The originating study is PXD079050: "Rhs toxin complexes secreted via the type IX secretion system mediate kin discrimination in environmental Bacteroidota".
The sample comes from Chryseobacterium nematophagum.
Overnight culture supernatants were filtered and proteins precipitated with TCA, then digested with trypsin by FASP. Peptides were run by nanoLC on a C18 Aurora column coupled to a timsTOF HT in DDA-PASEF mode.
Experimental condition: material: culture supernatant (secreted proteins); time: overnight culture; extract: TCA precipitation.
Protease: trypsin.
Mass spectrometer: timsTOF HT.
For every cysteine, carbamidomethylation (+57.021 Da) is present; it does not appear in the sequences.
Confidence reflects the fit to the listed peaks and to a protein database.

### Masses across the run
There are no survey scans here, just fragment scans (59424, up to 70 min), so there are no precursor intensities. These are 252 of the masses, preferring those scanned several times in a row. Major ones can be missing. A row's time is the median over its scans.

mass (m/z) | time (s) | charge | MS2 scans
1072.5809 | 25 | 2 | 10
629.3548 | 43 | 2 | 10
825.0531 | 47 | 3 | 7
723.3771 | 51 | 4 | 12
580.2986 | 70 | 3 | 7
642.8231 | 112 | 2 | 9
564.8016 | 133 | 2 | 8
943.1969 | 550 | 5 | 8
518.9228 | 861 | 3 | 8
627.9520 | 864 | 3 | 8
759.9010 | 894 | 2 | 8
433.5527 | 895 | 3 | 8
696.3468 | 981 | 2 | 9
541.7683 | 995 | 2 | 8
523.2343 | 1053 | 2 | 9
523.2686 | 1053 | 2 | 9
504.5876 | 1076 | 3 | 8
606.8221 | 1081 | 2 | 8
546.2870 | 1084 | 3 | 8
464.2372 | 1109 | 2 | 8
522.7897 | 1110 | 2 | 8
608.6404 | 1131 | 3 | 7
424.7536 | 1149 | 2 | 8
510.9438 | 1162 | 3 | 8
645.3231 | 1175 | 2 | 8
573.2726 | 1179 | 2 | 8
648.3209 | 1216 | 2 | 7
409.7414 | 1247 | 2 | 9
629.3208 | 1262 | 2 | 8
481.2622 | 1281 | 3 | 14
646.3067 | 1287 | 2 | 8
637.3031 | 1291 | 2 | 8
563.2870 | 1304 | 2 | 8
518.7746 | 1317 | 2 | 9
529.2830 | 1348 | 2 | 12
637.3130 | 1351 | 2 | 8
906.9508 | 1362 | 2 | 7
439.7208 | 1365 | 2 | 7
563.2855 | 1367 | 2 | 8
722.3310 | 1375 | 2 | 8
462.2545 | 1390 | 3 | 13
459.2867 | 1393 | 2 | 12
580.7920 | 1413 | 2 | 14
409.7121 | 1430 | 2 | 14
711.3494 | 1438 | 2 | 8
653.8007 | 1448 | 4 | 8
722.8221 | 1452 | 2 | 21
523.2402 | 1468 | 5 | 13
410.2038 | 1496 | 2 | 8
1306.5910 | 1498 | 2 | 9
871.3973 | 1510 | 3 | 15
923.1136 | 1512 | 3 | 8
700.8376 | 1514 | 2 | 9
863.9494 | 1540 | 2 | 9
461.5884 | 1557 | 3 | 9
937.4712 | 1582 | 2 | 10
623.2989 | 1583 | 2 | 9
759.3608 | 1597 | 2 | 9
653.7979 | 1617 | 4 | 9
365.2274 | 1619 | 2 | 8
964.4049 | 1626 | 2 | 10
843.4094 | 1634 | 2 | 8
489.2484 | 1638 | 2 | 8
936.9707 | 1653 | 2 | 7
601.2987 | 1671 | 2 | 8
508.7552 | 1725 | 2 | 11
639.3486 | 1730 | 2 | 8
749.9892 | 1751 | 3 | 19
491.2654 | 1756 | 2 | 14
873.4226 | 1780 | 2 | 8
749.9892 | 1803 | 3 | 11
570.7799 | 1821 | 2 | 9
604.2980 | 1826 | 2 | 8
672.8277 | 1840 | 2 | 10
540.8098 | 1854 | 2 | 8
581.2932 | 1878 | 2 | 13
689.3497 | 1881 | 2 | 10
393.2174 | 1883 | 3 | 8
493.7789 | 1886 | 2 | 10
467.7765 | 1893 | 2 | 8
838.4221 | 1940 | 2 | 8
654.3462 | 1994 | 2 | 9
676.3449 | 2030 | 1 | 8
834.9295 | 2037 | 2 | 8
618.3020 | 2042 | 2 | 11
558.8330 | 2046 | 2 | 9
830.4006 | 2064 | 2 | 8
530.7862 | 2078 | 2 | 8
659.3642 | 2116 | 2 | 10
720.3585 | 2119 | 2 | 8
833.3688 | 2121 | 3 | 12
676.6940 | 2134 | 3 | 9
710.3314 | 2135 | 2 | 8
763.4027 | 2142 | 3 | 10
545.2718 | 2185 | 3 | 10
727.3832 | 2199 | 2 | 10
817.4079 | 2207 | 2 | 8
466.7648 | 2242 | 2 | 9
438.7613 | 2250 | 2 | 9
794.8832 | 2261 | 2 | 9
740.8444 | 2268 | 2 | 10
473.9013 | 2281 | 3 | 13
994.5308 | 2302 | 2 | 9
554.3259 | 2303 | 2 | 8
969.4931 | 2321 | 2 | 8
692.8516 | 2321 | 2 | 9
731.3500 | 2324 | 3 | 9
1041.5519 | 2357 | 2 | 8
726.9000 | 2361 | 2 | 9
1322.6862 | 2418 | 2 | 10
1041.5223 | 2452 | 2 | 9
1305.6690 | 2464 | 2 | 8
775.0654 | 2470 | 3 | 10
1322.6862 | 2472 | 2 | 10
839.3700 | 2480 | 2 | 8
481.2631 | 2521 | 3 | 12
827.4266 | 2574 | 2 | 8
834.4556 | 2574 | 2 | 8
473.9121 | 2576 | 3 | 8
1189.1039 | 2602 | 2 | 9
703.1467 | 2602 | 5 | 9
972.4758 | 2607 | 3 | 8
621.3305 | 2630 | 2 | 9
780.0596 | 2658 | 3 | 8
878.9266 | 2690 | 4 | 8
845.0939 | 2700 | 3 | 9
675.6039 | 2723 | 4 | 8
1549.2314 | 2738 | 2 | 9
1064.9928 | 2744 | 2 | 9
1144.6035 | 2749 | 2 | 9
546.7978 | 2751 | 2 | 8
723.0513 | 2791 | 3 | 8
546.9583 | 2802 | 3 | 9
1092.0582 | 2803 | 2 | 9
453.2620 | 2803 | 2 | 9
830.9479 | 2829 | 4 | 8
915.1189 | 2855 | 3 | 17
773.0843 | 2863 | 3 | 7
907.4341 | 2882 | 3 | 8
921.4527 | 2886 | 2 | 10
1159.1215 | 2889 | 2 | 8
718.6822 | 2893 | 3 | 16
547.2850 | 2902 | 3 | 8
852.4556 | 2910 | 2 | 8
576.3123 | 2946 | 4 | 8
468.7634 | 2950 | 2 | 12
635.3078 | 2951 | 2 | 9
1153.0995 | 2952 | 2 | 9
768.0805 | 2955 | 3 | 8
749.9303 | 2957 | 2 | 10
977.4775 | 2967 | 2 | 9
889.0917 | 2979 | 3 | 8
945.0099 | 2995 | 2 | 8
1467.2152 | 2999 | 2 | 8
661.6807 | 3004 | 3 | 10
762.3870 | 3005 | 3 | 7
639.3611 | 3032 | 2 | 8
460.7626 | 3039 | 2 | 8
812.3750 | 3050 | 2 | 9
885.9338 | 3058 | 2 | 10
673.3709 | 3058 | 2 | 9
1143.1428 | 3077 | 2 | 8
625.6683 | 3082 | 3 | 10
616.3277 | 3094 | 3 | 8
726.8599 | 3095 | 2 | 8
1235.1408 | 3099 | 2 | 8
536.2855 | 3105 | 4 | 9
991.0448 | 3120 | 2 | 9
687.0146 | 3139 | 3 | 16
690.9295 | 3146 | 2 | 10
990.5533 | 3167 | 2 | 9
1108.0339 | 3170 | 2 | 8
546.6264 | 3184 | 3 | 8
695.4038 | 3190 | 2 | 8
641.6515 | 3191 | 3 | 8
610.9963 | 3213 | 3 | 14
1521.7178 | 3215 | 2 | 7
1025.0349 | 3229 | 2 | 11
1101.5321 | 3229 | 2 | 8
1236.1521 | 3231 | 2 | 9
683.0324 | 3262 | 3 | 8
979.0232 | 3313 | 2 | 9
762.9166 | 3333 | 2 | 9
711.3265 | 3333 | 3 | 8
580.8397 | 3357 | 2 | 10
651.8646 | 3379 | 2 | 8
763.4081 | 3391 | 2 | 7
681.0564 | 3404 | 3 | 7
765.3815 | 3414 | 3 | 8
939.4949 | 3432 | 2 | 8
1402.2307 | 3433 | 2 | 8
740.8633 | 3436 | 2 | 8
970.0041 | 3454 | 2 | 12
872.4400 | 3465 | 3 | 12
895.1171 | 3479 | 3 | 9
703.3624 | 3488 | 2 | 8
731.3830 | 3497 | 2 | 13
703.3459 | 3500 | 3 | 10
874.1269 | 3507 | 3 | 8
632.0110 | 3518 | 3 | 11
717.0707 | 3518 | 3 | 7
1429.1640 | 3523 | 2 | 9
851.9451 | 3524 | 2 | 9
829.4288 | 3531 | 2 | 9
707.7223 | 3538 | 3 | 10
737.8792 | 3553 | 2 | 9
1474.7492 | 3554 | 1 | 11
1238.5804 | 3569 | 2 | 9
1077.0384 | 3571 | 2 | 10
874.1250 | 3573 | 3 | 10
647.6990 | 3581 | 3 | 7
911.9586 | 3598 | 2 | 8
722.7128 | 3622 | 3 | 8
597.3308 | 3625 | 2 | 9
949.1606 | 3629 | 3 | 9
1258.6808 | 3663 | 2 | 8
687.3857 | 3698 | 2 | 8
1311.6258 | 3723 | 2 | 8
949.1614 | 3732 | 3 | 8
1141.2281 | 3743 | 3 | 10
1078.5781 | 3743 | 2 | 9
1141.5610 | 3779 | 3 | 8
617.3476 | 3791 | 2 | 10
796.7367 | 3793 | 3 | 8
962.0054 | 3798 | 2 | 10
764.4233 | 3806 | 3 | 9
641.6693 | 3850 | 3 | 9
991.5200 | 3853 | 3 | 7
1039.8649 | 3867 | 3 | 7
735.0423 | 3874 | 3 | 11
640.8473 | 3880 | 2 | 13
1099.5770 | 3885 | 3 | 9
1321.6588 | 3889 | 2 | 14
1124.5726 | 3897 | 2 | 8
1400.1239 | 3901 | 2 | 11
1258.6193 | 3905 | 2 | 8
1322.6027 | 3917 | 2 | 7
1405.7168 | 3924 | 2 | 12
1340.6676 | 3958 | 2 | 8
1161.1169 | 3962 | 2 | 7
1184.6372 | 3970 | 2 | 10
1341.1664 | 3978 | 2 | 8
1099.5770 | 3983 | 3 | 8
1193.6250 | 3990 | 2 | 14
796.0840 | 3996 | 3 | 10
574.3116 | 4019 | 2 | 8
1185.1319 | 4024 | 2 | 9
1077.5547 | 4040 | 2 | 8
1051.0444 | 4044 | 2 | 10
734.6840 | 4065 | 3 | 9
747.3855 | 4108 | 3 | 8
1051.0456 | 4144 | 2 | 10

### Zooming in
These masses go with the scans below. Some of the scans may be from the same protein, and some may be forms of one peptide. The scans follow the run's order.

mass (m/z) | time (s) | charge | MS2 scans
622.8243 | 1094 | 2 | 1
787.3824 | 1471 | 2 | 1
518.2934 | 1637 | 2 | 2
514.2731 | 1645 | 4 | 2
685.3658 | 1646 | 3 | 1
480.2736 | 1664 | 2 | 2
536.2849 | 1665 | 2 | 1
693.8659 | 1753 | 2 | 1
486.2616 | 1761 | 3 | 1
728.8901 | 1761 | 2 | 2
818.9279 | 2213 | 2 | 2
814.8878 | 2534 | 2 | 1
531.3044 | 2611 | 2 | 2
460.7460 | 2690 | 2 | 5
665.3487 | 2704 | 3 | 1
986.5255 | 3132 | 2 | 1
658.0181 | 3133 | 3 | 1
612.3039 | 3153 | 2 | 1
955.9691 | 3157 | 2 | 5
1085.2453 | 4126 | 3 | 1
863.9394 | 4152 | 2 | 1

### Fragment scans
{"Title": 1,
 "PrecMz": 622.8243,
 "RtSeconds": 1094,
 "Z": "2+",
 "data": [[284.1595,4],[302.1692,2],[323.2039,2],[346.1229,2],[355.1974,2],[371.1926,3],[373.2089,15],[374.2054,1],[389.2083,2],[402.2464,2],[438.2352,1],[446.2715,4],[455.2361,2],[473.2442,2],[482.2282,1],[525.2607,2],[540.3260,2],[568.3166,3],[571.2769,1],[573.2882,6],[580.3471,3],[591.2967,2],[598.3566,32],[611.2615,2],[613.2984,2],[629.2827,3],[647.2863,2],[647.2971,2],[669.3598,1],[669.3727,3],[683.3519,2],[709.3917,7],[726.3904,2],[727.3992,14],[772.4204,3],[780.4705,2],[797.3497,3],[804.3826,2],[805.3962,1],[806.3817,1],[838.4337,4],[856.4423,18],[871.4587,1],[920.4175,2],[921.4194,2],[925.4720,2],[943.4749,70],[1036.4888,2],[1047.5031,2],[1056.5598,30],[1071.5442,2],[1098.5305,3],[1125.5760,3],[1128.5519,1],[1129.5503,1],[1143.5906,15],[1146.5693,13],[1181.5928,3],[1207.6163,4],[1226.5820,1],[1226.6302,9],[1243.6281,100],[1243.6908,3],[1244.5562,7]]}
Peaks accounted for: 373.2089 y3; 598.3566 y5; 727.3992 y6; 856.4423 y7; 943.4749 y8; 1056.5598 y9; 1143.5906 y10; 302.1692 b3; 647.2863 b6; 1098.5305 b10; 355.1974 y3-H2O; 580.3471 y5-H2O; 709.3917 y6-H2O; 838.4337 y7-H2O; 925.4720 y8-H2O; 1125.5760 y10-H2O; 284.1595 b3-H2O; 371.1926 b4-H2O; 629.2827 b6-H2O; 346.1229 int. SEE
Call: TSISEEPKPEK - 0.99
Protein: Transcription termination factor Rho (rho, A0A3M7LFZ2)

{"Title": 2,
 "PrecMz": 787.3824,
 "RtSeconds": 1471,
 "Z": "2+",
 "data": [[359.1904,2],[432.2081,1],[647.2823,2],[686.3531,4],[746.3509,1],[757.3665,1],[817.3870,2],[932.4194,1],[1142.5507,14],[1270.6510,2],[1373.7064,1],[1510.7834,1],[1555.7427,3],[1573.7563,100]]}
Peaks accounted for: 757.3665 y5; 1142.5507 y9; 817.3870 b8
Call: CASISAARHCERR - 0.55; or none of these - 0.45
Protein: Acyl-CoA thioesterase (D1631_04475, A0A3M7TE26), if the peptide is right

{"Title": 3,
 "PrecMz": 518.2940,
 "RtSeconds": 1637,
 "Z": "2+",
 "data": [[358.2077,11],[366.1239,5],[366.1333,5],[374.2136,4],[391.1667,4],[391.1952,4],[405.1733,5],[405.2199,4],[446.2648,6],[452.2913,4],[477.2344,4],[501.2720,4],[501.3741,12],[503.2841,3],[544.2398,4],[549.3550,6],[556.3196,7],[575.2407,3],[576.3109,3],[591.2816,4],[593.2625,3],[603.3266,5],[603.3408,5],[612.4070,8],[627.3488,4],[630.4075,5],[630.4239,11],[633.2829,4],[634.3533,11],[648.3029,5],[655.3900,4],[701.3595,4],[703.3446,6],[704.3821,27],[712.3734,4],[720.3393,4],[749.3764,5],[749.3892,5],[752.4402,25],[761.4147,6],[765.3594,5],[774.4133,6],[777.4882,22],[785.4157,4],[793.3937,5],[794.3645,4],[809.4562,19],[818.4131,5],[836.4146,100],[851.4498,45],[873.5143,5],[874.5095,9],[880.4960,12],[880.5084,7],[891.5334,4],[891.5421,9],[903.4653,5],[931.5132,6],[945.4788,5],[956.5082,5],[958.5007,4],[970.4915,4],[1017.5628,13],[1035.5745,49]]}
Peaks accounted for: 501.3741 y4; 630.4239 y5; 777.4882 y6; 891.5334 y7; 446.2648 y7^2; 648.3029 b6; 612.4070 y5-H2O; 873.5143 y7-H2O; 874.5095 y7-NH3; 931.5132 y8-NH3
Call: SGNFELLKK - 0.90
Protein: Riboflavin biosynthesis protein (D1632_11615, A0A3M7L6B6)
Likely also present: TVSDYINPK [z=2] - 358.2077 y3; 634.3533 y5; 749.3892 y6; 836.4146 y7

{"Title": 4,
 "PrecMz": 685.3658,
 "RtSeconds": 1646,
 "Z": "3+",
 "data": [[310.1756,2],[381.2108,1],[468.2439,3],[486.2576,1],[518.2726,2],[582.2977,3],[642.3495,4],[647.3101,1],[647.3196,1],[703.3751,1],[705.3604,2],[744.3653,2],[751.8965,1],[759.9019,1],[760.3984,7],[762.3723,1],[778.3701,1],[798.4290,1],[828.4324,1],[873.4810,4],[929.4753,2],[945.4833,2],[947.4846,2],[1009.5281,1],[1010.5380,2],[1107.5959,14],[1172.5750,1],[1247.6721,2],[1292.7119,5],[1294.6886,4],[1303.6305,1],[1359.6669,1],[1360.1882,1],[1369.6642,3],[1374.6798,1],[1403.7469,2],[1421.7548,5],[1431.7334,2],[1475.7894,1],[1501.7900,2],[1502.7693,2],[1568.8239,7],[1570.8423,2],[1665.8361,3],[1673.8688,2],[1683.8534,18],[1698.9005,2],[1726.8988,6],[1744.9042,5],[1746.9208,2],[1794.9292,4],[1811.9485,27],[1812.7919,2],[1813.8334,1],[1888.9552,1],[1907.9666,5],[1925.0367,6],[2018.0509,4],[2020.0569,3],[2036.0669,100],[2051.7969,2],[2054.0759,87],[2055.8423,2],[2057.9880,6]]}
Peaks accounted for: 310.1756 y2; 381.2108 y3; 518.2726 y4; 647.3101 y5; 760.3984 y6; 873.4810 y7; 1010.5380 y8; 1107.5959 y9; 1292.7119 y11; 1421.7548 y12; 1568.8239 y13; 1683.8534 y14; 1811.9485 y15; 1925.0367 y16; 642.3495 y16^3; 486.2576 b4; 762.3723 b6; 947.4846 b8; 1294.6886 b11; 1673.8688 b14; 1744.9042 b15; 1907.9666 b16; 1403.7469 y12-H2O; 1665.8361 y14-H2O; 1794.9292 y15-NH3; 468.2439 b4-H2O; 929.4753 b8-H2O; 582.2977 b10-H2O^2; 759.9019 b13-H2O^2; 828.4324 b14-H2O^2; 1726.8988 b15-H2O; 945.4833 b16-H2O^2; 2054.0759 precursor
Call: EIKDFEGKPHILEHAYK - 0.99
Protein: CoA transferase subunit A (D1631_12935, A0A3M7LAU4)

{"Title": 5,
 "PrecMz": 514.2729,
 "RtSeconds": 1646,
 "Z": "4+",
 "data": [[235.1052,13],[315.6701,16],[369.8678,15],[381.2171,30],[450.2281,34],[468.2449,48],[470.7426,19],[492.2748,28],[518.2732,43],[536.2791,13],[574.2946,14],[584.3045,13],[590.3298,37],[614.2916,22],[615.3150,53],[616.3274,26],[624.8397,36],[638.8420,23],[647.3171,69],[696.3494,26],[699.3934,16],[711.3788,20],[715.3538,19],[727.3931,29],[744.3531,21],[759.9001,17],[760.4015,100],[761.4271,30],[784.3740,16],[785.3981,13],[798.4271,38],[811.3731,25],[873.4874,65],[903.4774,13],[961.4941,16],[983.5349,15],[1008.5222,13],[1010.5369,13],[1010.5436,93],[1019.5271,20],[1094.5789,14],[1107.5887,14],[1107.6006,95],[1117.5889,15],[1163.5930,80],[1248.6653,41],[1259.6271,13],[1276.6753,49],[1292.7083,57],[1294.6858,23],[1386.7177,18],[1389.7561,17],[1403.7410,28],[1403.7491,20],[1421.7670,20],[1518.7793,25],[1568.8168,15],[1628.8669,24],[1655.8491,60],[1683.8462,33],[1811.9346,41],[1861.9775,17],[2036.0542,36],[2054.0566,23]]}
The same neutral mass as scan 4, at another charge and at about the same time. Shared peaks include scan 4's y7, y8, y9, y11, y12, y13, y14 and y15.
Peaks accounted for: 381.2171 y3; 518.2732 y4; 647.3171 y5; 760.4015 y6; 873.4874 y7; 1010.5436 y8; 1107.5887 y9; 369.8678 y9^3; 1292.7083 y11; 1421.7670 y12; 711.3788 y12^2; 1568.8168 y13; 1683.8462 y14; 1811.9346 y15; 1294.6858 b11; 1403.7410 y12-H2O; 468.2449 b4-H2O; 615.3150 b5-H2O; 744.3531 b6-H2O; 1163.5930 b10-H2O; 1276.6753 b11-H2O; 638.8420 b11-H2O^2; 1389.7561 b12-H2O; 1518.7793 b13-H2O; 759.9001 b13-H2O^2; 1655.8491 b14-H2O; 590.3298 int. PHILE; 727.3931 int. PHILEH
Call: EIKDFEGKPHILEHAYK - 0.99
Protein: CoA transferase subunit A (D1631_12935, A0A3M7LAU4)

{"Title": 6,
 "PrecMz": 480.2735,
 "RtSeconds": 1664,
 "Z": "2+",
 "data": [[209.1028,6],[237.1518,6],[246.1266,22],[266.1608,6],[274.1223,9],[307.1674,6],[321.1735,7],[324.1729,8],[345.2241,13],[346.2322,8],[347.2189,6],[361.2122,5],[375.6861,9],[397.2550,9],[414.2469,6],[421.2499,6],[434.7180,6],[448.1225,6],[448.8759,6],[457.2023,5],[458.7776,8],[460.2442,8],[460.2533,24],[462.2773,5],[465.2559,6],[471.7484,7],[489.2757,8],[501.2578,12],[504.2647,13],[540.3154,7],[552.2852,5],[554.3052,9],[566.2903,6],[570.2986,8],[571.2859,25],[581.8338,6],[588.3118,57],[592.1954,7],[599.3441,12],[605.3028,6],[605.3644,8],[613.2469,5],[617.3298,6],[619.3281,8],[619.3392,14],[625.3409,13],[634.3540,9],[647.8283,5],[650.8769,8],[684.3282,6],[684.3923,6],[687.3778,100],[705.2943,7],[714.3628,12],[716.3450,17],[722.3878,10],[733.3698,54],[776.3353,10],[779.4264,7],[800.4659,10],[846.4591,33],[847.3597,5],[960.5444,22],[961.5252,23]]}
Peaks accounted for: 619.3281 y5; 733.3698 y6; 846.4591 y7; 684.3923 b6; 501.2578 y4-NH3; 716.3450 y6-NH3
Call: LLNTLEEK - 0.80; or none of these - 0.20
Protein: Riboflavin biosynthesis protein (D1632_11615, A0A3M7L6B6), if the peptide is right

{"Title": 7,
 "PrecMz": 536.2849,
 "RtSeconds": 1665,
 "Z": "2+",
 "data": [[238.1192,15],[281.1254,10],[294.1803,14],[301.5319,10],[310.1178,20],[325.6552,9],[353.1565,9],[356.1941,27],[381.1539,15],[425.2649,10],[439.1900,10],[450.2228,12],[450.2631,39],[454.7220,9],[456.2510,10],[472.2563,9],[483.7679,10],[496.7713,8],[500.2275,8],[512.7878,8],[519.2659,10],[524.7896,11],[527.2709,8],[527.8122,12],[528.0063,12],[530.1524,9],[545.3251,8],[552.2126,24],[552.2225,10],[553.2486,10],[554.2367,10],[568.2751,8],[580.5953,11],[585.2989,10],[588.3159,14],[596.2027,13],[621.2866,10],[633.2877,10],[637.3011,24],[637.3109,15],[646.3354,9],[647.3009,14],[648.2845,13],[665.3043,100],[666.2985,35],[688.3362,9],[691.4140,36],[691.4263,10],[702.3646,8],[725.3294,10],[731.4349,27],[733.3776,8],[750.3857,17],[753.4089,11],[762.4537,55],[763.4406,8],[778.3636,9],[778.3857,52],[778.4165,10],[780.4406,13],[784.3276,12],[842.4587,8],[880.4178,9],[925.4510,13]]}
Peaks accounted for: 294.1803 y2; 691.4140 y6; 762.4537 y7; 450.2631 y8^2; 310.1178 b3; 381.1539 b4; 552.2126 b6; 665.3043 b7; 778.3857 b8; 925.4510 b9; 647.3009 b7-H2O; 648.2845 b7-NH3; 454.7220 b9-NH3^2; 353.1565 a4; 637.3109 a7; 527.2709 precursor-H2O^2; 356.1941 int. AGNL
Call: GDHAGNLIFK - 0.99
Protein: CoA transferase subunit A (D1631_12935, A0A3M7LAU4)

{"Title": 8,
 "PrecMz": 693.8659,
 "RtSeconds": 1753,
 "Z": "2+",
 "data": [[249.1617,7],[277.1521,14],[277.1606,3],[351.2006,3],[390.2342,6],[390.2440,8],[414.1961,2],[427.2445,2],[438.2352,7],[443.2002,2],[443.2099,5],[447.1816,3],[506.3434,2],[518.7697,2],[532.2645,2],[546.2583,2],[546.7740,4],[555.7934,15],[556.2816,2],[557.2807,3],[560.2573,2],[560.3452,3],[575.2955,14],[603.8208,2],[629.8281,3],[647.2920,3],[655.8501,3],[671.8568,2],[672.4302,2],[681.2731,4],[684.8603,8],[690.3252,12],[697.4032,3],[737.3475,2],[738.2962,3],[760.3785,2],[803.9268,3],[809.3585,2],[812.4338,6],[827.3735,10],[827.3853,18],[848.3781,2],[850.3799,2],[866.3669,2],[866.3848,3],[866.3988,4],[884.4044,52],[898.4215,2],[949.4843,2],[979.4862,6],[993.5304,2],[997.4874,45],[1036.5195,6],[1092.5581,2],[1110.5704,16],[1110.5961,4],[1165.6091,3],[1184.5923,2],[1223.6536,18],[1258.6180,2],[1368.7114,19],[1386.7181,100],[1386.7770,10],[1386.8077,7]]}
Peaks accounted for: 351.2006 y3; 438.2352 y4; 575.2955 y5; 690.3252 y6; 827.3853 y7; 414.1961 y7^2; 884.4044 y8; 997.4874 y9; 1110.5704 y10; 555.7934 y10^2; 1223.6536 y11; 277.1521 b2; 390.2342 b3; 560.3452 b5; 697.4032 b6; 812.4338 b7; 949.4843 b8; 1036.5195 b9; 518.7697 b9^2; 557.2807 y5-H2O; 809.3585 y7-H2O; 866.3848 y8-H2O; 979.4862 y9-H2O; 1092.5581 y10-H2O; 546.7740 y10-H2O^2; 603.8208 y11-NH3^2; 249.1617 a2; 684.8603 precursor-H2O^2; 1386.7181 precursor
Call: YLIIGHDHSFGK - 0.99
Protein: Riboflavin biosynthesis protein (D1632_11615, A0A3M7L6B6)

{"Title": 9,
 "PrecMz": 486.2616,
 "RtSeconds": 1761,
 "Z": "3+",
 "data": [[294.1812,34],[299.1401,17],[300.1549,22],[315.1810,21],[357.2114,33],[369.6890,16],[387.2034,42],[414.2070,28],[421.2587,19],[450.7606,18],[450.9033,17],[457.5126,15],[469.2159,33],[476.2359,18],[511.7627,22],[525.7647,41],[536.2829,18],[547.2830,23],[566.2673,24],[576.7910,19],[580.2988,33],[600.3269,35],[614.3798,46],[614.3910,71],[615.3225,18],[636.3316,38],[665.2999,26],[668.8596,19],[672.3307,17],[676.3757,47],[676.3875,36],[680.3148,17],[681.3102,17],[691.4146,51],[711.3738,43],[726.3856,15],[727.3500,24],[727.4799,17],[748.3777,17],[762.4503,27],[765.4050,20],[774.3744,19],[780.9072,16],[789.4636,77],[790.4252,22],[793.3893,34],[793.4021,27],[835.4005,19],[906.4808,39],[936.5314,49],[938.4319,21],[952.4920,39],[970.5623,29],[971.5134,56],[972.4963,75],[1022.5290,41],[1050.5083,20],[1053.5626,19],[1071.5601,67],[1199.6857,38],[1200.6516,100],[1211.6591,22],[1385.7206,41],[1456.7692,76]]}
Against scan 7, the neutral mass is about 385.21 Da heavier. Recurring here: that scan's y2, y6 and y7. Moved by the same mass: that scan's b7 to 1050.5083 (b10 here).
Peaks accounted for: 294.1812 y2; 691.4146 y6; 762.4503 y7; 1071.5601 y10; 536.2829 y10^2; 600.3269 y11^2; 1385.7206 y12; 469.2159 b9^2; 1050.5083 b10; 525.7647 b10^2; 1053.5626 y10-H2O; 1456.7692 precursor
Call: AWKGDHAGNLIFK - 0.99
Protein: CoA transferase subunit A (D1631_12935, A0A3M7LAU4)

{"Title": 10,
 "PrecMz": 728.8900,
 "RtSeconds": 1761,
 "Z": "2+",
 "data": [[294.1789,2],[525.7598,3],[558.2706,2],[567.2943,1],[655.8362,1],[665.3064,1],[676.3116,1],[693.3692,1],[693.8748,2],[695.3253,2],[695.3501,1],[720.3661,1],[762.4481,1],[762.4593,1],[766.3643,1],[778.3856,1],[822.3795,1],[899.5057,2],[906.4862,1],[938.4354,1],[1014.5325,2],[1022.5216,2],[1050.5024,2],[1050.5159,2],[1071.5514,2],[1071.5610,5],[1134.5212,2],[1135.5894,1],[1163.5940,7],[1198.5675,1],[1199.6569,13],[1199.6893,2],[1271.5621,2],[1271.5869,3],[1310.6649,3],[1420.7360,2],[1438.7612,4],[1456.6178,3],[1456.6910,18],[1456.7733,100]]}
The same neutral mass as scan 9, in a different charge state and at about the same time. The peaks in common include that scan's b10, b10^2, y2, y7 and y10.
Peaks accounted for: 294.1789 y2; 762.4481 y7; 899.5057 y8; 1014.5325 y9; 1071.5610 y10; 1199.6569 y11; 693.3692 y12^2; 558.2706 b5; 695.3253 b6; 766.3643 b7; 1050.5159 b10; 525.7598 b10^2; 1163.5940 b11; 1310.6649 b12; 655.8362 b12^2; 1022.5216 a10; 720.3661 precursor-NH3^2; 1456.7733 precursor; 693.8748 y12^2 isotope
Call: AWKGDHAGNLIFK - 0.99
Protein: CoA transferase subunit A (D1631_12935, A0A3M7LAU4)

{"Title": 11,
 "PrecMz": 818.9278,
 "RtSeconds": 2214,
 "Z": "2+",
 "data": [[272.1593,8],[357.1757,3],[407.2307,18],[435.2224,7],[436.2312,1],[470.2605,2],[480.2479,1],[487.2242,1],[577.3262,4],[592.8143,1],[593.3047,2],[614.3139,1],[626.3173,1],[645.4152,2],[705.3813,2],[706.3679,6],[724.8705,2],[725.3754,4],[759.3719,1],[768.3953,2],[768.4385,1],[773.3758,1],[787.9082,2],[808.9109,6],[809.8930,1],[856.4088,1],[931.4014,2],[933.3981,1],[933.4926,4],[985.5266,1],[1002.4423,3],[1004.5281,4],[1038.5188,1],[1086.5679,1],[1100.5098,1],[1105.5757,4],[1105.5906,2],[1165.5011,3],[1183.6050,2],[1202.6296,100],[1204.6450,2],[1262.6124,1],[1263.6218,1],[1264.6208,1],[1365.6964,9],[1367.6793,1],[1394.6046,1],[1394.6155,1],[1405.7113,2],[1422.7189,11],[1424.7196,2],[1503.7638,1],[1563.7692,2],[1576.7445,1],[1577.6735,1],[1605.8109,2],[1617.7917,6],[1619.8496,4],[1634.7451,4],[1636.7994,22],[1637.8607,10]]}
Peaks accounted for: 577.3262 y5; 706.3679 y6; 933.4926 y8; 1004.5281 y9; 1105.5757 y10; 1202.6296 y11; 1365.6964 y12; 1422.7189 y13; 768.3953 y14^2; 272.1593 b3; 435.2224 b4; 592.8143 y11-H2O^2; 593.3047 y11-NH3^2; 1405.7113 y13-NH3; 407.2307 a4; 626.3173 int. PTANIE
Call: TIGYPTANIETESIK - 0.99
Protein: Riboflavin biosynthesis protein (D1632_11615, A0A3M7L6B6)
Likely also present: IQDLYATYM[Oxidation]NMQK [z=2] - 357.1757 b3; 470.2605 b4; 931.4014 y7; 1002.4423 y8; 1165.5011 y9

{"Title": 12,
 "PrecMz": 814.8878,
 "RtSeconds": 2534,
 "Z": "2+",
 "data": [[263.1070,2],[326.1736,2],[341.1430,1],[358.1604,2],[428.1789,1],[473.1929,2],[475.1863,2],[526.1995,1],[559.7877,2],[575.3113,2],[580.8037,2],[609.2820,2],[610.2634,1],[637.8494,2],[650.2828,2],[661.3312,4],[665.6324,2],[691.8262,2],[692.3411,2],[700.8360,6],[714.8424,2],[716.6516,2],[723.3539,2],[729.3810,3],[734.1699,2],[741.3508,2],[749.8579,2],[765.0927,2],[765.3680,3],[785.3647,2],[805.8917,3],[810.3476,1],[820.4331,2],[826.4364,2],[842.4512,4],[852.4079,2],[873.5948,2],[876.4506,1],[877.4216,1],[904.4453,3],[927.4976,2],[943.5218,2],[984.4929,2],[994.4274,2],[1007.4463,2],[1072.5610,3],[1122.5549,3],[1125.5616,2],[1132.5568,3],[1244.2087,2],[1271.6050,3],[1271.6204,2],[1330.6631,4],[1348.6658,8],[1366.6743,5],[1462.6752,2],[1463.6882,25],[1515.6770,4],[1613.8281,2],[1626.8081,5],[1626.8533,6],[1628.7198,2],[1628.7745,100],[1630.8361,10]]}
Peaks accounted for: 428.1789 y3; 1271.6204 y10; 700.8360 y11^2; 1515.6770 y12; 358.1604 b3; 473.1929 b4; 729.3810 b6; 842.4512 b7; 943.5218 b8; 1072.5610 b9; 1348.6658 b11; 1463.6882 b12; 263.1070 y2-H2O; 691.8262 y11-H2O^2; 1330.6631 b11-H2O; 723.3539 b12-H2O^2; 805.8917 precursor-H2O^2; 1628.7745 precursor
Call: LDEDKKLTEEFDF - 0.99
Protein: Riboflavin biosynthesis protein (D1632_11615, A0A3M7L6B6)

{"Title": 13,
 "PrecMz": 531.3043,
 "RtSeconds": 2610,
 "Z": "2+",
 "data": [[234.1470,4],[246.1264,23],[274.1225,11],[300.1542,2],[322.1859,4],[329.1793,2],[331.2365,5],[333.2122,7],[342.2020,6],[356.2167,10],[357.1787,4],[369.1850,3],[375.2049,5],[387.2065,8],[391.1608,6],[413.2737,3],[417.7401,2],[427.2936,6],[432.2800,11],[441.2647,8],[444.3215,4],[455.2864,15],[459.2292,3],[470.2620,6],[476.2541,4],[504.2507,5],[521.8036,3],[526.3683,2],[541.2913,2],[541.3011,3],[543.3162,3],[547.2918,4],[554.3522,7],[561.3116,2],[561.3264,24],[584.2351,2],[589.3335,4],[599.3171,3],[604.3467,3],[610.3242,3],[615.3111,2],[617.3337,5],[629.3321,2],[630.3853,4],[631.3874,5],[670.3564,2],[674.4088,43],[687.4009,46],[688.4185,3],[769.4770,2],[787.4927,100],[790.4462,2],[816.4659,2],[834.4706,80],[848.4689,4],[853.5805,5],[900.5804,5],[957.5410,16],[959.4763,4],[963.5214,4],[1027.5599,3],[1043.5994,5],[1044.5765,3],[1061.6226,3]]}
Peaks accounted for: 331.2365 y3; 444.3215 y4; 630.3853 y6; 687.4009 y7; 834.4706 y8; 417.7401 y8^2; 375.2049 b3; 427.2936 y4-NH3; 816.4659 y8-H2O; 300.1542 int. GEL; 356.2167 int. ELL; 357.1787 int. GGEL; 391.1608 int. FGGE
Call: NLFGGELLAK - 0.99
Protein: Acyl-CoA thioesterase (D1631_04475, A0A3M7TE26)
Likely also present: CILLEVVSK [z=2] - 234.1470 y2; 274.1225 b2; 333.2122 y3; 387.2065 b3; 561.3264 y5; 629.3321 b5; 674.4088 y6; 787.4927 y7; 900.5804 y8

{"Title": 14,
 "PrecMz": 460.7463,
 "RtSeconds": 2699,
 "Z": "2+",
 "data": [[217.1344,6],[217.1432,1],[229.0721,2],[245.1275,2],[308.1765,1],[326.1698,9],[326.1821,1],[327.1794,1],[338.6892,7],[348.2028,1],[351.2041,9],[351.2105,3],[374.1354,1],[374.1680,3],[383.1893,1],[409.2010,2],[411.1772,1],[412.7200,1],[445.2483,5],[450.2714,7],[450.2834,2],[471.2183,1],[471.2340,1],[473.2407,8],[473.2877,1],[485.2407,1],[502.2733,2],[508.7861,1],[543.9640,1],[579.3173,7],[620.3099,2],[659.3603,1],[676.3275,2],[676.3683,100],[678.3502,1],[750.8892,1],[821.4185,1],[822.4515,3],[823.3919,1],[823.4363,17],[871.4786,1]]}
Peaks accounted for: no assignments
Call: not identified

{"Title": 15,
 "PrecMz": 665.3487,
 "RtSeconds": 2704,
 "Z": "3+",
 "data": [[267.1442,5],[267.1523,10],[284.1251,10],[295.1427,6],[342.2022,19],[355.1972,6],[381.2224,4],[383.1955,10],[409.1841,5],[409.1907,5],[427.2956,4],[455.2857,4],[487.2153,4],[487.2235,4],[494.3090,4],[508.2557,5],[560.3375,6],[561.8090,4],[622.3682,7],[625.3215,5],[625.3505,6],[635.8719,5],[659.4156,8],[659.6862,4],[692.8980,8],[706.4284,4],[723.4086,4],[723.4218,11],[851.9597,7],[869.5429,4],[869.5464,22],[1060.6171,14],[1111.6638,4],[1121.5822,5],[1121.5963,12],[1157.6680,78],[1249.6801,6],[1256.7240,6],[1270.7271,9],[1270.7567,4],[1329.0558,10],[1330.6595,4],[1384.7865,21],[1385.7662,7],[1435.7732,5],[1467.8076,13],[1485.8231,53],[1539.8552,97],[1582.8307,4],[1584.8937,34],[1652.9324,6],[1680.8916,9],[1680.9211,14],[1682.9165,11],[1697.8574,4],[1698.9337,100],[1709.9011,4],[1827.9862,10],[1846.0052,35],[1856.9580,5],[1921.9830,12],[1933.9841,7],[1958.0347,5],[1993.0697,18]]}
Peaks accounted for: no assignments
Call: unknown
A peptide near this m/z would explain some peaks: FFNVTNTGDKPLVLSNVK [z=3] - 295.1427 b2; 409.1841 b3; 508.2557 b4; 560.3375 y5; 869.5464 y8; 1384.7865 y13; 1485.8231 y14; 1584.8937 y15; 1698.9337 y16; 1846.0052 y17

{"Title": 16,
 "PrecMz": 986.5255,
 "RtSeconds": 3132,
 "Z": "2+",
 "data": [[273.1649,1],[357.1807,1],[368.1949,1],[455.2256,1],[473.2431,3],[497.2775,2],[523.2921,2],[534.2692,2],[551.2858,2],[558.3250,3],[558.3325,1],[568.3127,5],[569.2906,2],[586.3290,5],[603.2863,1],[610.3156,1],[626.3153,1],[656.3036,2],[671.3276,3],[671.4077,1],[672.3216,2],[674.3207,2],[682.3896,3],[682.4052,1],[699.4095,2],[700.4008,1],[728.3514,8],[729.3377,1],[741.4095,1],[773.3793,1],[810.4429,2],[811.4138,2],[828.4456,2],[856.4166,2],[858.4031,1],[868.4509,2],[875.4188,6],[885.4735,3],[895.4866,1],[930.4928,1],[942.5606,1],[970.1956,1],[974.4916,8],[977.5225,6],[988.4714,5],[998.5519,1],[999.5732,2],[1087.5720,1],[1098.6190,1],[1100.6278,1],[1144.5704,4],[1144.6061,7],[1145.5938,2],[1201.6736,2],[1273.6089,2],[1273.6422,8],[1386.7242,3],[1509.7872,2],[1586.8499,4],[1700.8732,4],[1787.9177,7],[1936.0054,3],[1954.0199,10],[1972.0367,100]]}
Peaks accounted for: 534.2692 y5; 671.3276 y6; 728.3514 y7; 875.4188 y8; 974.4916 y9; 1087.5720 y10; 1144.6061 y11; 1273.6422 y12; 1386.7242 y13; 1586.8499 y15; 1700.8732 y16; 1787.9177 y17; 473.2431 b5; 586.3290 b6; 699.4095 b7; 828.4456 b8; 885.4735 b9; 998.5519 b10; 858.4031 y8-NH3; 741.4095 y14-H2O^2; 368.1949 b4-H2O; 455.2256 b5-H2O; 568.3127 b6-H2O; 569.2906 b6-NH3; 682.3896 b7-NH3; 810.4429 b8-H2O; 811.4138 b8-NH3; 868.4509 b9-NH3; 558.3250 a6; 671.4077 a7; 977.5225 precursor-H2O^2; 1972.0367 precursor
Call: LASNSLLEGLVFGHNAAMK - 0.99
Protein: L-aspartate oxidase (nadB, A0A3M7LFX6)

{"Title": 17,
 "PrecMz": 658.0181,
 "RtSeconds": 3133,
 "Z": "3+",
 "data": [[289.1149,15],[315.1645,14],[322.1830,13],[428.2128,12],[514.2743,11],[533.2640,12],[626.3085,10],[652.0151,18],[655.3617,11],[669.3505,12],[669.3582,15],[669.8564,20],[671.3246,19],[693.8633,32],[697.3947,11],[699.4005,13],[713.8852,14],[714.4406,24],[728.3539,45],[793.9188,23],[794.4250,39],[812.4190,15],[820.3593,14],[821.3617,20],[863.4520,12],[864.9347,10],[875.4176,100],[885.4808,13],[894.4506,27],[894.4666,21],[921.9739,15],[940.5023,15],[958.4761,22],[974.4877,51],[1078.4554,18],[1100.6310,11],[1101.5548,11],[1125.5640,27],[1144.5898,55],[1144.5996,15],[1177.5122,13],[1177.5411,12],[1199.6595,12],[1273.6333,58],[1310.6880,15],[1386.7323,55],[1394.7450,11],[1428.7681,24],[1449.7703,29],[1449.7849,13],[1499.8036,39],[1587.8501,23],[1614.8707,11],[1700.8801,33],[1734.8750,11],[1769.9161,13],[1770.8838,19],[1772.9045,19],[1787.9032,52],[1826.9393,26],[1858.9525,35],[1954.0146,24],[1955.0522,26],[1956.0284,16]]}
The same neutral mass as scan 16, in a different charge state and at about the same time. Recurring here: that scan's y7, y8, y9, y11, y12, y13, y16 and y17.
Peaks accounted for: 671.3246 y6; 728.3539 y7; 875.4176 y8; 974.4877 y9; 1144.5898 y11; 1273.6333 y12; 1386.7323 y13; 693.8633 y13^2; 1499.8036 y14; 793.9188 y15^2; 1700.8801 y16; 1787.9032 y17; 894.4666 y17^2; 1858.9525 y18; 699.4005 b7; 885.4808 b9; 812.4190 b16^2; 1769.9161 y17-H2O; 1770.8838 y17-NH3; 652.0151 precursor-H2O^3; 289.1149 int. SNS; 315.1645 int. NSL; 794.4250 y15^2 isotope
Call: LASNSLLEGLVFGHNAAMK - 0.99
Protein: L-aspartate oxidase (nadB, A0A3M7LFX6)

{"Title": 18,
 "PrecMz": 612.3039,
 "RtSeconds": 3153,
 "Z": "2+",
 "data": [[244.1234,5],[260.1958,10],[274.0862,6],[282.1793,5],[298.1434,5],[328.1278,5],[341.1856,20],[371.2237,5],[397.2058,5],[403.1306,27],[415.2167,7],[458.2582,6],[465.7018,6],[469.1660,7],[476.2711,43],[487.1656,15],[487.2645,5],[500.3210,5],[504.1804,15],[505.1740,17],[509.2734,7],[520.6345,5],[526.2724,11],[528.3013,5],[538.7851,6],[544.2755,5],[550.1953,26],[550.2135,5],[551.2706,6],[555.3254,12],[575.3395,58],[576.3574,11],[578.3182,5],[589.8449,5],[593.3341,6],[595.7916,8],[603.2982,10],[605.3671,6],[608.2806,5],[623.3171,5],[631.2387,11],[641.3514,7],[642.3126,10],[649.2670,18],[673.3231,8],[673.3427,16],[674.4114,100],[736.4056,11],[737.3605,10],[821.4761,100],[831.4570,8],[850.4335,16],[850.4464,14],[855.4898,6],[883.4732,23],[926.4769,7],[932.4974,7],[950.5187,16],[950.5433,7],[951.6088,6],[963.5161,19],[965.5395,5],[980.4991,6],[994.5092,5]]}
Peaks accounted for: no assignments
Call: none found

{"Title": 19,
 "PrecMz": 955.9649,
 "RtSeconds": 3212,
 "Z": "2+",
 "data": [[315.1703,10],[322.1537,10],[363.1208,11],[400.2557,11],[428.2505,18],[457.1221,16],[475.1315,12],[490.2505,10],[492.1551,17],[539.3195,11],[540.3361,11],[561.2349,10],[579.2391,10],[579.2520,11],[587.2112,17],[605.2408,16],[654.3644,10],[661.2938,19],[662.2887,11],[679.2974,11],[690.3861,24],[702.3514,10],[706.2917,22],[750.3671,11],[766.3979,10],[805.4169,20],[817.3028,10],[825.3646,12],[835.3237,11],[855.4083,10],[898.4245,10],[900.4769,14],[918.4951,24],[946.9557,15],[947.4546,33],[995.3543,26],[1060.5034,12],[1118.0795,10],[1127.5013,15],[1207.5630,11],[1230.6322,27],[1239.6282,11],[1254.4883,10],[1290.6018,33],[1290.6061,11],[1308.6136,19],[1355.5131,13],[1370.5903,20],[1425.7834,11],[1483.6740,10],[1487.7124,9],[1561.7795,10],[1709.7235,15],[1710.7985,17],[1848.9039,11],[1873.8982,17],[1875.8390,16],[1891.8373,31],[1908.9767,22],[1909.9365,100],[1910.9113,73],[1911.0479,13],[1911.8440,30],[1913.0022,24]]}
Peaks accounted for: 490.2505 y4; 898.4245 y7; 1127.5013 y9; 1370.5903 y11; 1483.6740 y12; 1710.7985 y14; 315.1703 b3; 428.2505 b4; 400.2557 a4; 946.9557 precursor-H2O^2; 947.4546 precursor-NH3^2; 1910.9113 precursor
Call: TVNLLNENDFNFDDLK - 0.90
Protein: L-aspartate oxidase (nadB, A0A3M7LFX6)

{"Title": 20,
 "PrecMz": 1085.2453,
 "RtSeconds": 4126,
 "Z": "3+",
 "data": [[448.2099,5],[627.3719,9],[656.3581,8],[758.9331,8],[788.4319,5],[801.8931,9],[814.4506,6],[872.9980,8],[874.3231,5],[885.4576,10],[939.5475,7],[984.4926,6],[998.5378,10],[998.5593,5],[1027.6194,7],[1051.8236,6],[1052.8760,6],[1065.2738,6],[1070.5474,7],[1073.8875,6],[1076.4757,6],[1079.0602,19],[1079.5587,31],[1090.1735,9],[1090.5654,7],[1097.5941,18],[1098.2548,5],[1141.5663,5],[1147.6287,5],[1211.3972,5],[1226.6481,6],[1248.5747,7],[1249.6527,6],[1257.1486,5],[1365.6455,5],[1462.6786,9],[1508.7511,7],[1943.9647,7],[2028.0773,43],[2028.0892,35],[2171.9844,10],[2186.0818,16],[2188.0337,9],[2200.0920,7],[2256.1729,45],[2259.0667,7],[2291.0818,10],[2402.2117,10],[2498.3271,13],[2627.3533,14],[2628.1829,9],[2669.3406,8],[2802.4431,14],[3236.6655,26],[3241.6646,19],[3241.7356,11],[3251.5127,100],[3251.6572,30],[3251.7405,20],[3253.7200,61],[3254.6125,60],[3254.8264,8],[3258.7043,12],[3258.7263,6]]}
Peaks accounted for: 814.4506 y7; 758.9331 y13^2; 2028.0773 y18; 1079.0602 y19^2; 2256.1729 y20; 2498.3271 y22; 1249.6527 y22^2; 2627.3533 y23; 627.3719 b6; 885.4576 b8; 998.5378 b9; 1097.5941 b10; 1226.6481 b11; 1070.5474 y19-NH3^2; 1079.5587 precursor-NH3^3; 3253.7200 precursor
Call: ITIAEVEELVEPGELDPNQIHIPGIMIQR - 0.90
Protein: CoA transferase subunit A (D1631_12935, A0A3M7LAU4)

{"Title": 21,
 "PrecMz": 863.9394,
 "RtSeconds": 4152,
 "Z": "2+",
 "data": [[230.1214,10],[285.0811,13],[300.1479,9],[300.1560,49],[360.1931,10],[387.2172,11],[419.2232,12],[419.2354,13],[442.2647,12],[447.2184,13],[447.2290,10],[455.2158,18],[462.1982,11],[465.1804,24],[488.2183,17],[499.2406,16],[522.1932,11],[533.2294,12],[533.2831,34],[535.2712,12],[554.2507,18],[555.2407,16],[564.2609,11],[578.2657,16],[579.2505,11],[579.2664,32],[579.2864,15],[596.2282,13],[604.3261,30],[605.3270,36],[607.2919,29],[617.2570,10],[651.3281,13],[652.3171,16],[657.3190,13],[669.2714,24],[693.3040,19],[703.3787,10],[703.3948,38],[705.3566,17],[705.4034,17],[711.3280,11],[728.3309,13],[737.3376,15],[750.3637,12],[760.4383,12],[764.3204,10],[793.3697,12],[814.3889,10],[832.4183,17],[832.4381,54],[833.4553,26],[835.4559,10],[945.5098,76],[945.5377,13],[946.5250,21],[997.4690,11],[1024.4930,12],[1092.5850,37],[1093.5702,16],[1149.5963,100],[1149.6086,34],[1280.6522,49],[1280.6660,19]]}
Peaks accounted for: 533.2831 y4; 604.3261 y5; 703.3948 y6; 832.4381 y7; 945.5098 y8; 1092.5850 y9; 1149.6086 y10; 1280.6522 y11; 300.1560 b3; 447.2290 b4; 578.2657 b5; 1024.4930 b9; 705.3566 y12-H2O^2
Call: DLAFMGFLEVAMNLR - 0.99
Protein: Lipid-A-disaccharide synthase (D1631_17485, A0A3M7TMT4)

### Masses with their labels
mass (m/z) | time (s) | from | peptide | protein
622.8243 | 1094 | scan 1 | TSISEEPKPEK | rho
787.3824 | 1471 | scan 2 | CASISAARHCERR (uncertain) | Acyl-CoA thioesterase (A0A3M7TE26), if the peptide is right
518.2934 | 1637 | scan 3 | SGNFELLKK | Riboflavin biosynthesis protein (A0A3M7L6B6)
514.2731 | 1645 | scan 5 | EIKDFEGKPHILEHAYK | CoA transferase subunit A (A0A3M7LAU4)
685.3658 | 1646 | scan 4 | EIKDFEGKPHILEHAYK | CoA transferase subunit A (A0A3M7LAU4)
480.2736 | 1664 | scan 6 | LLNTLEEK (uncertain) | Riboflavin biosynthesis protein (A0A3M7L6B6), if the peptide is right
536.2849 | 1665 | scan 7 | GDHAGNLIFK | CoA transferase subunit A (A0A3M7LAU4)
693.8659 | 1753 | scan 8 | YLIIGHDHSFGK | Riboflavin biosynthesis protein (A0A3M7L6B6)
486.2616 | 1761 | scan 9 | AWKGDHAGNLIFK | CoA transferase subunit A (A0A3M7LAU4)
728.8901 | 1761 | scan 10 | AWKGDHAGNLIFK | CoA transferase subunit A (A0A3M7LAU4)
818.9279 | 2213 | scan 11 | TIGYPTANIETESIK | Riboflavin biosynthesis protein (A0A3M7L6B6)
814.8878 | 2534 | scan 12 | LDEDKKLTEEFDF | Riboflavin biosynthesis protein (A0A3M7L6B6)
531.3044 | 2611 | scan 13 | NLFGGELLAK | Acyl-CoA thioesterase (A0A3M7TE26)
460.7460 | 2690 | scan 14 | no label | -
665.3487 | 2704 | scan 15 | no label | -
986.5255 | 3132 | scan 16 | LASNSLLEGLVFGHNAAMK | nadB
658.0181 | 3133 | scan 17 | LASNSLLEGLVFGHNAAMK | nadB
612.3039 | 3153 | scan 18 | no label | -
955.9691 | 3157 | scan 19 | TVNLLNENDFNFDDLK | nadB
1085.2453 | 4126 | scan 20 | ITIAEVEELVEPGELDPNQIHIPGIMIQR | CoA transferase subunit A (A0A3M7LAU4)
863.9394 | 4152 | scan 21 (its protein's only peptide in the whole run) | DLAFMGFLEVAMNLR | Lipid-A-disaccharide synthase (A0A3M7TMT4) (rests on one peptide)

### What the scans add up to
- Scans 3, 8, 11 and 12: 4 peptides of Riboflavin biosynthesis protein (D1632_11615, A0A3M7L6B6). These scans cover residues 118-129, 132-140, 202-216 and 294-306 of its 306 residues. Scan 6 may belong here too.
- Scans 4, 5, 7, 9, 10 and 20: 4 peptides of CoA transferase subunit A (D1631_12935, A0A3M7LAU4). These scans cover residues 133-149, 157-169 and 185-213 of its 232 residues.
- Scans 16, 17 and 19: 2 peptides of L-aspartate oxidase (nadB, A0A3M7LFX6). These scans cover residues 386-420 of its 523 residues.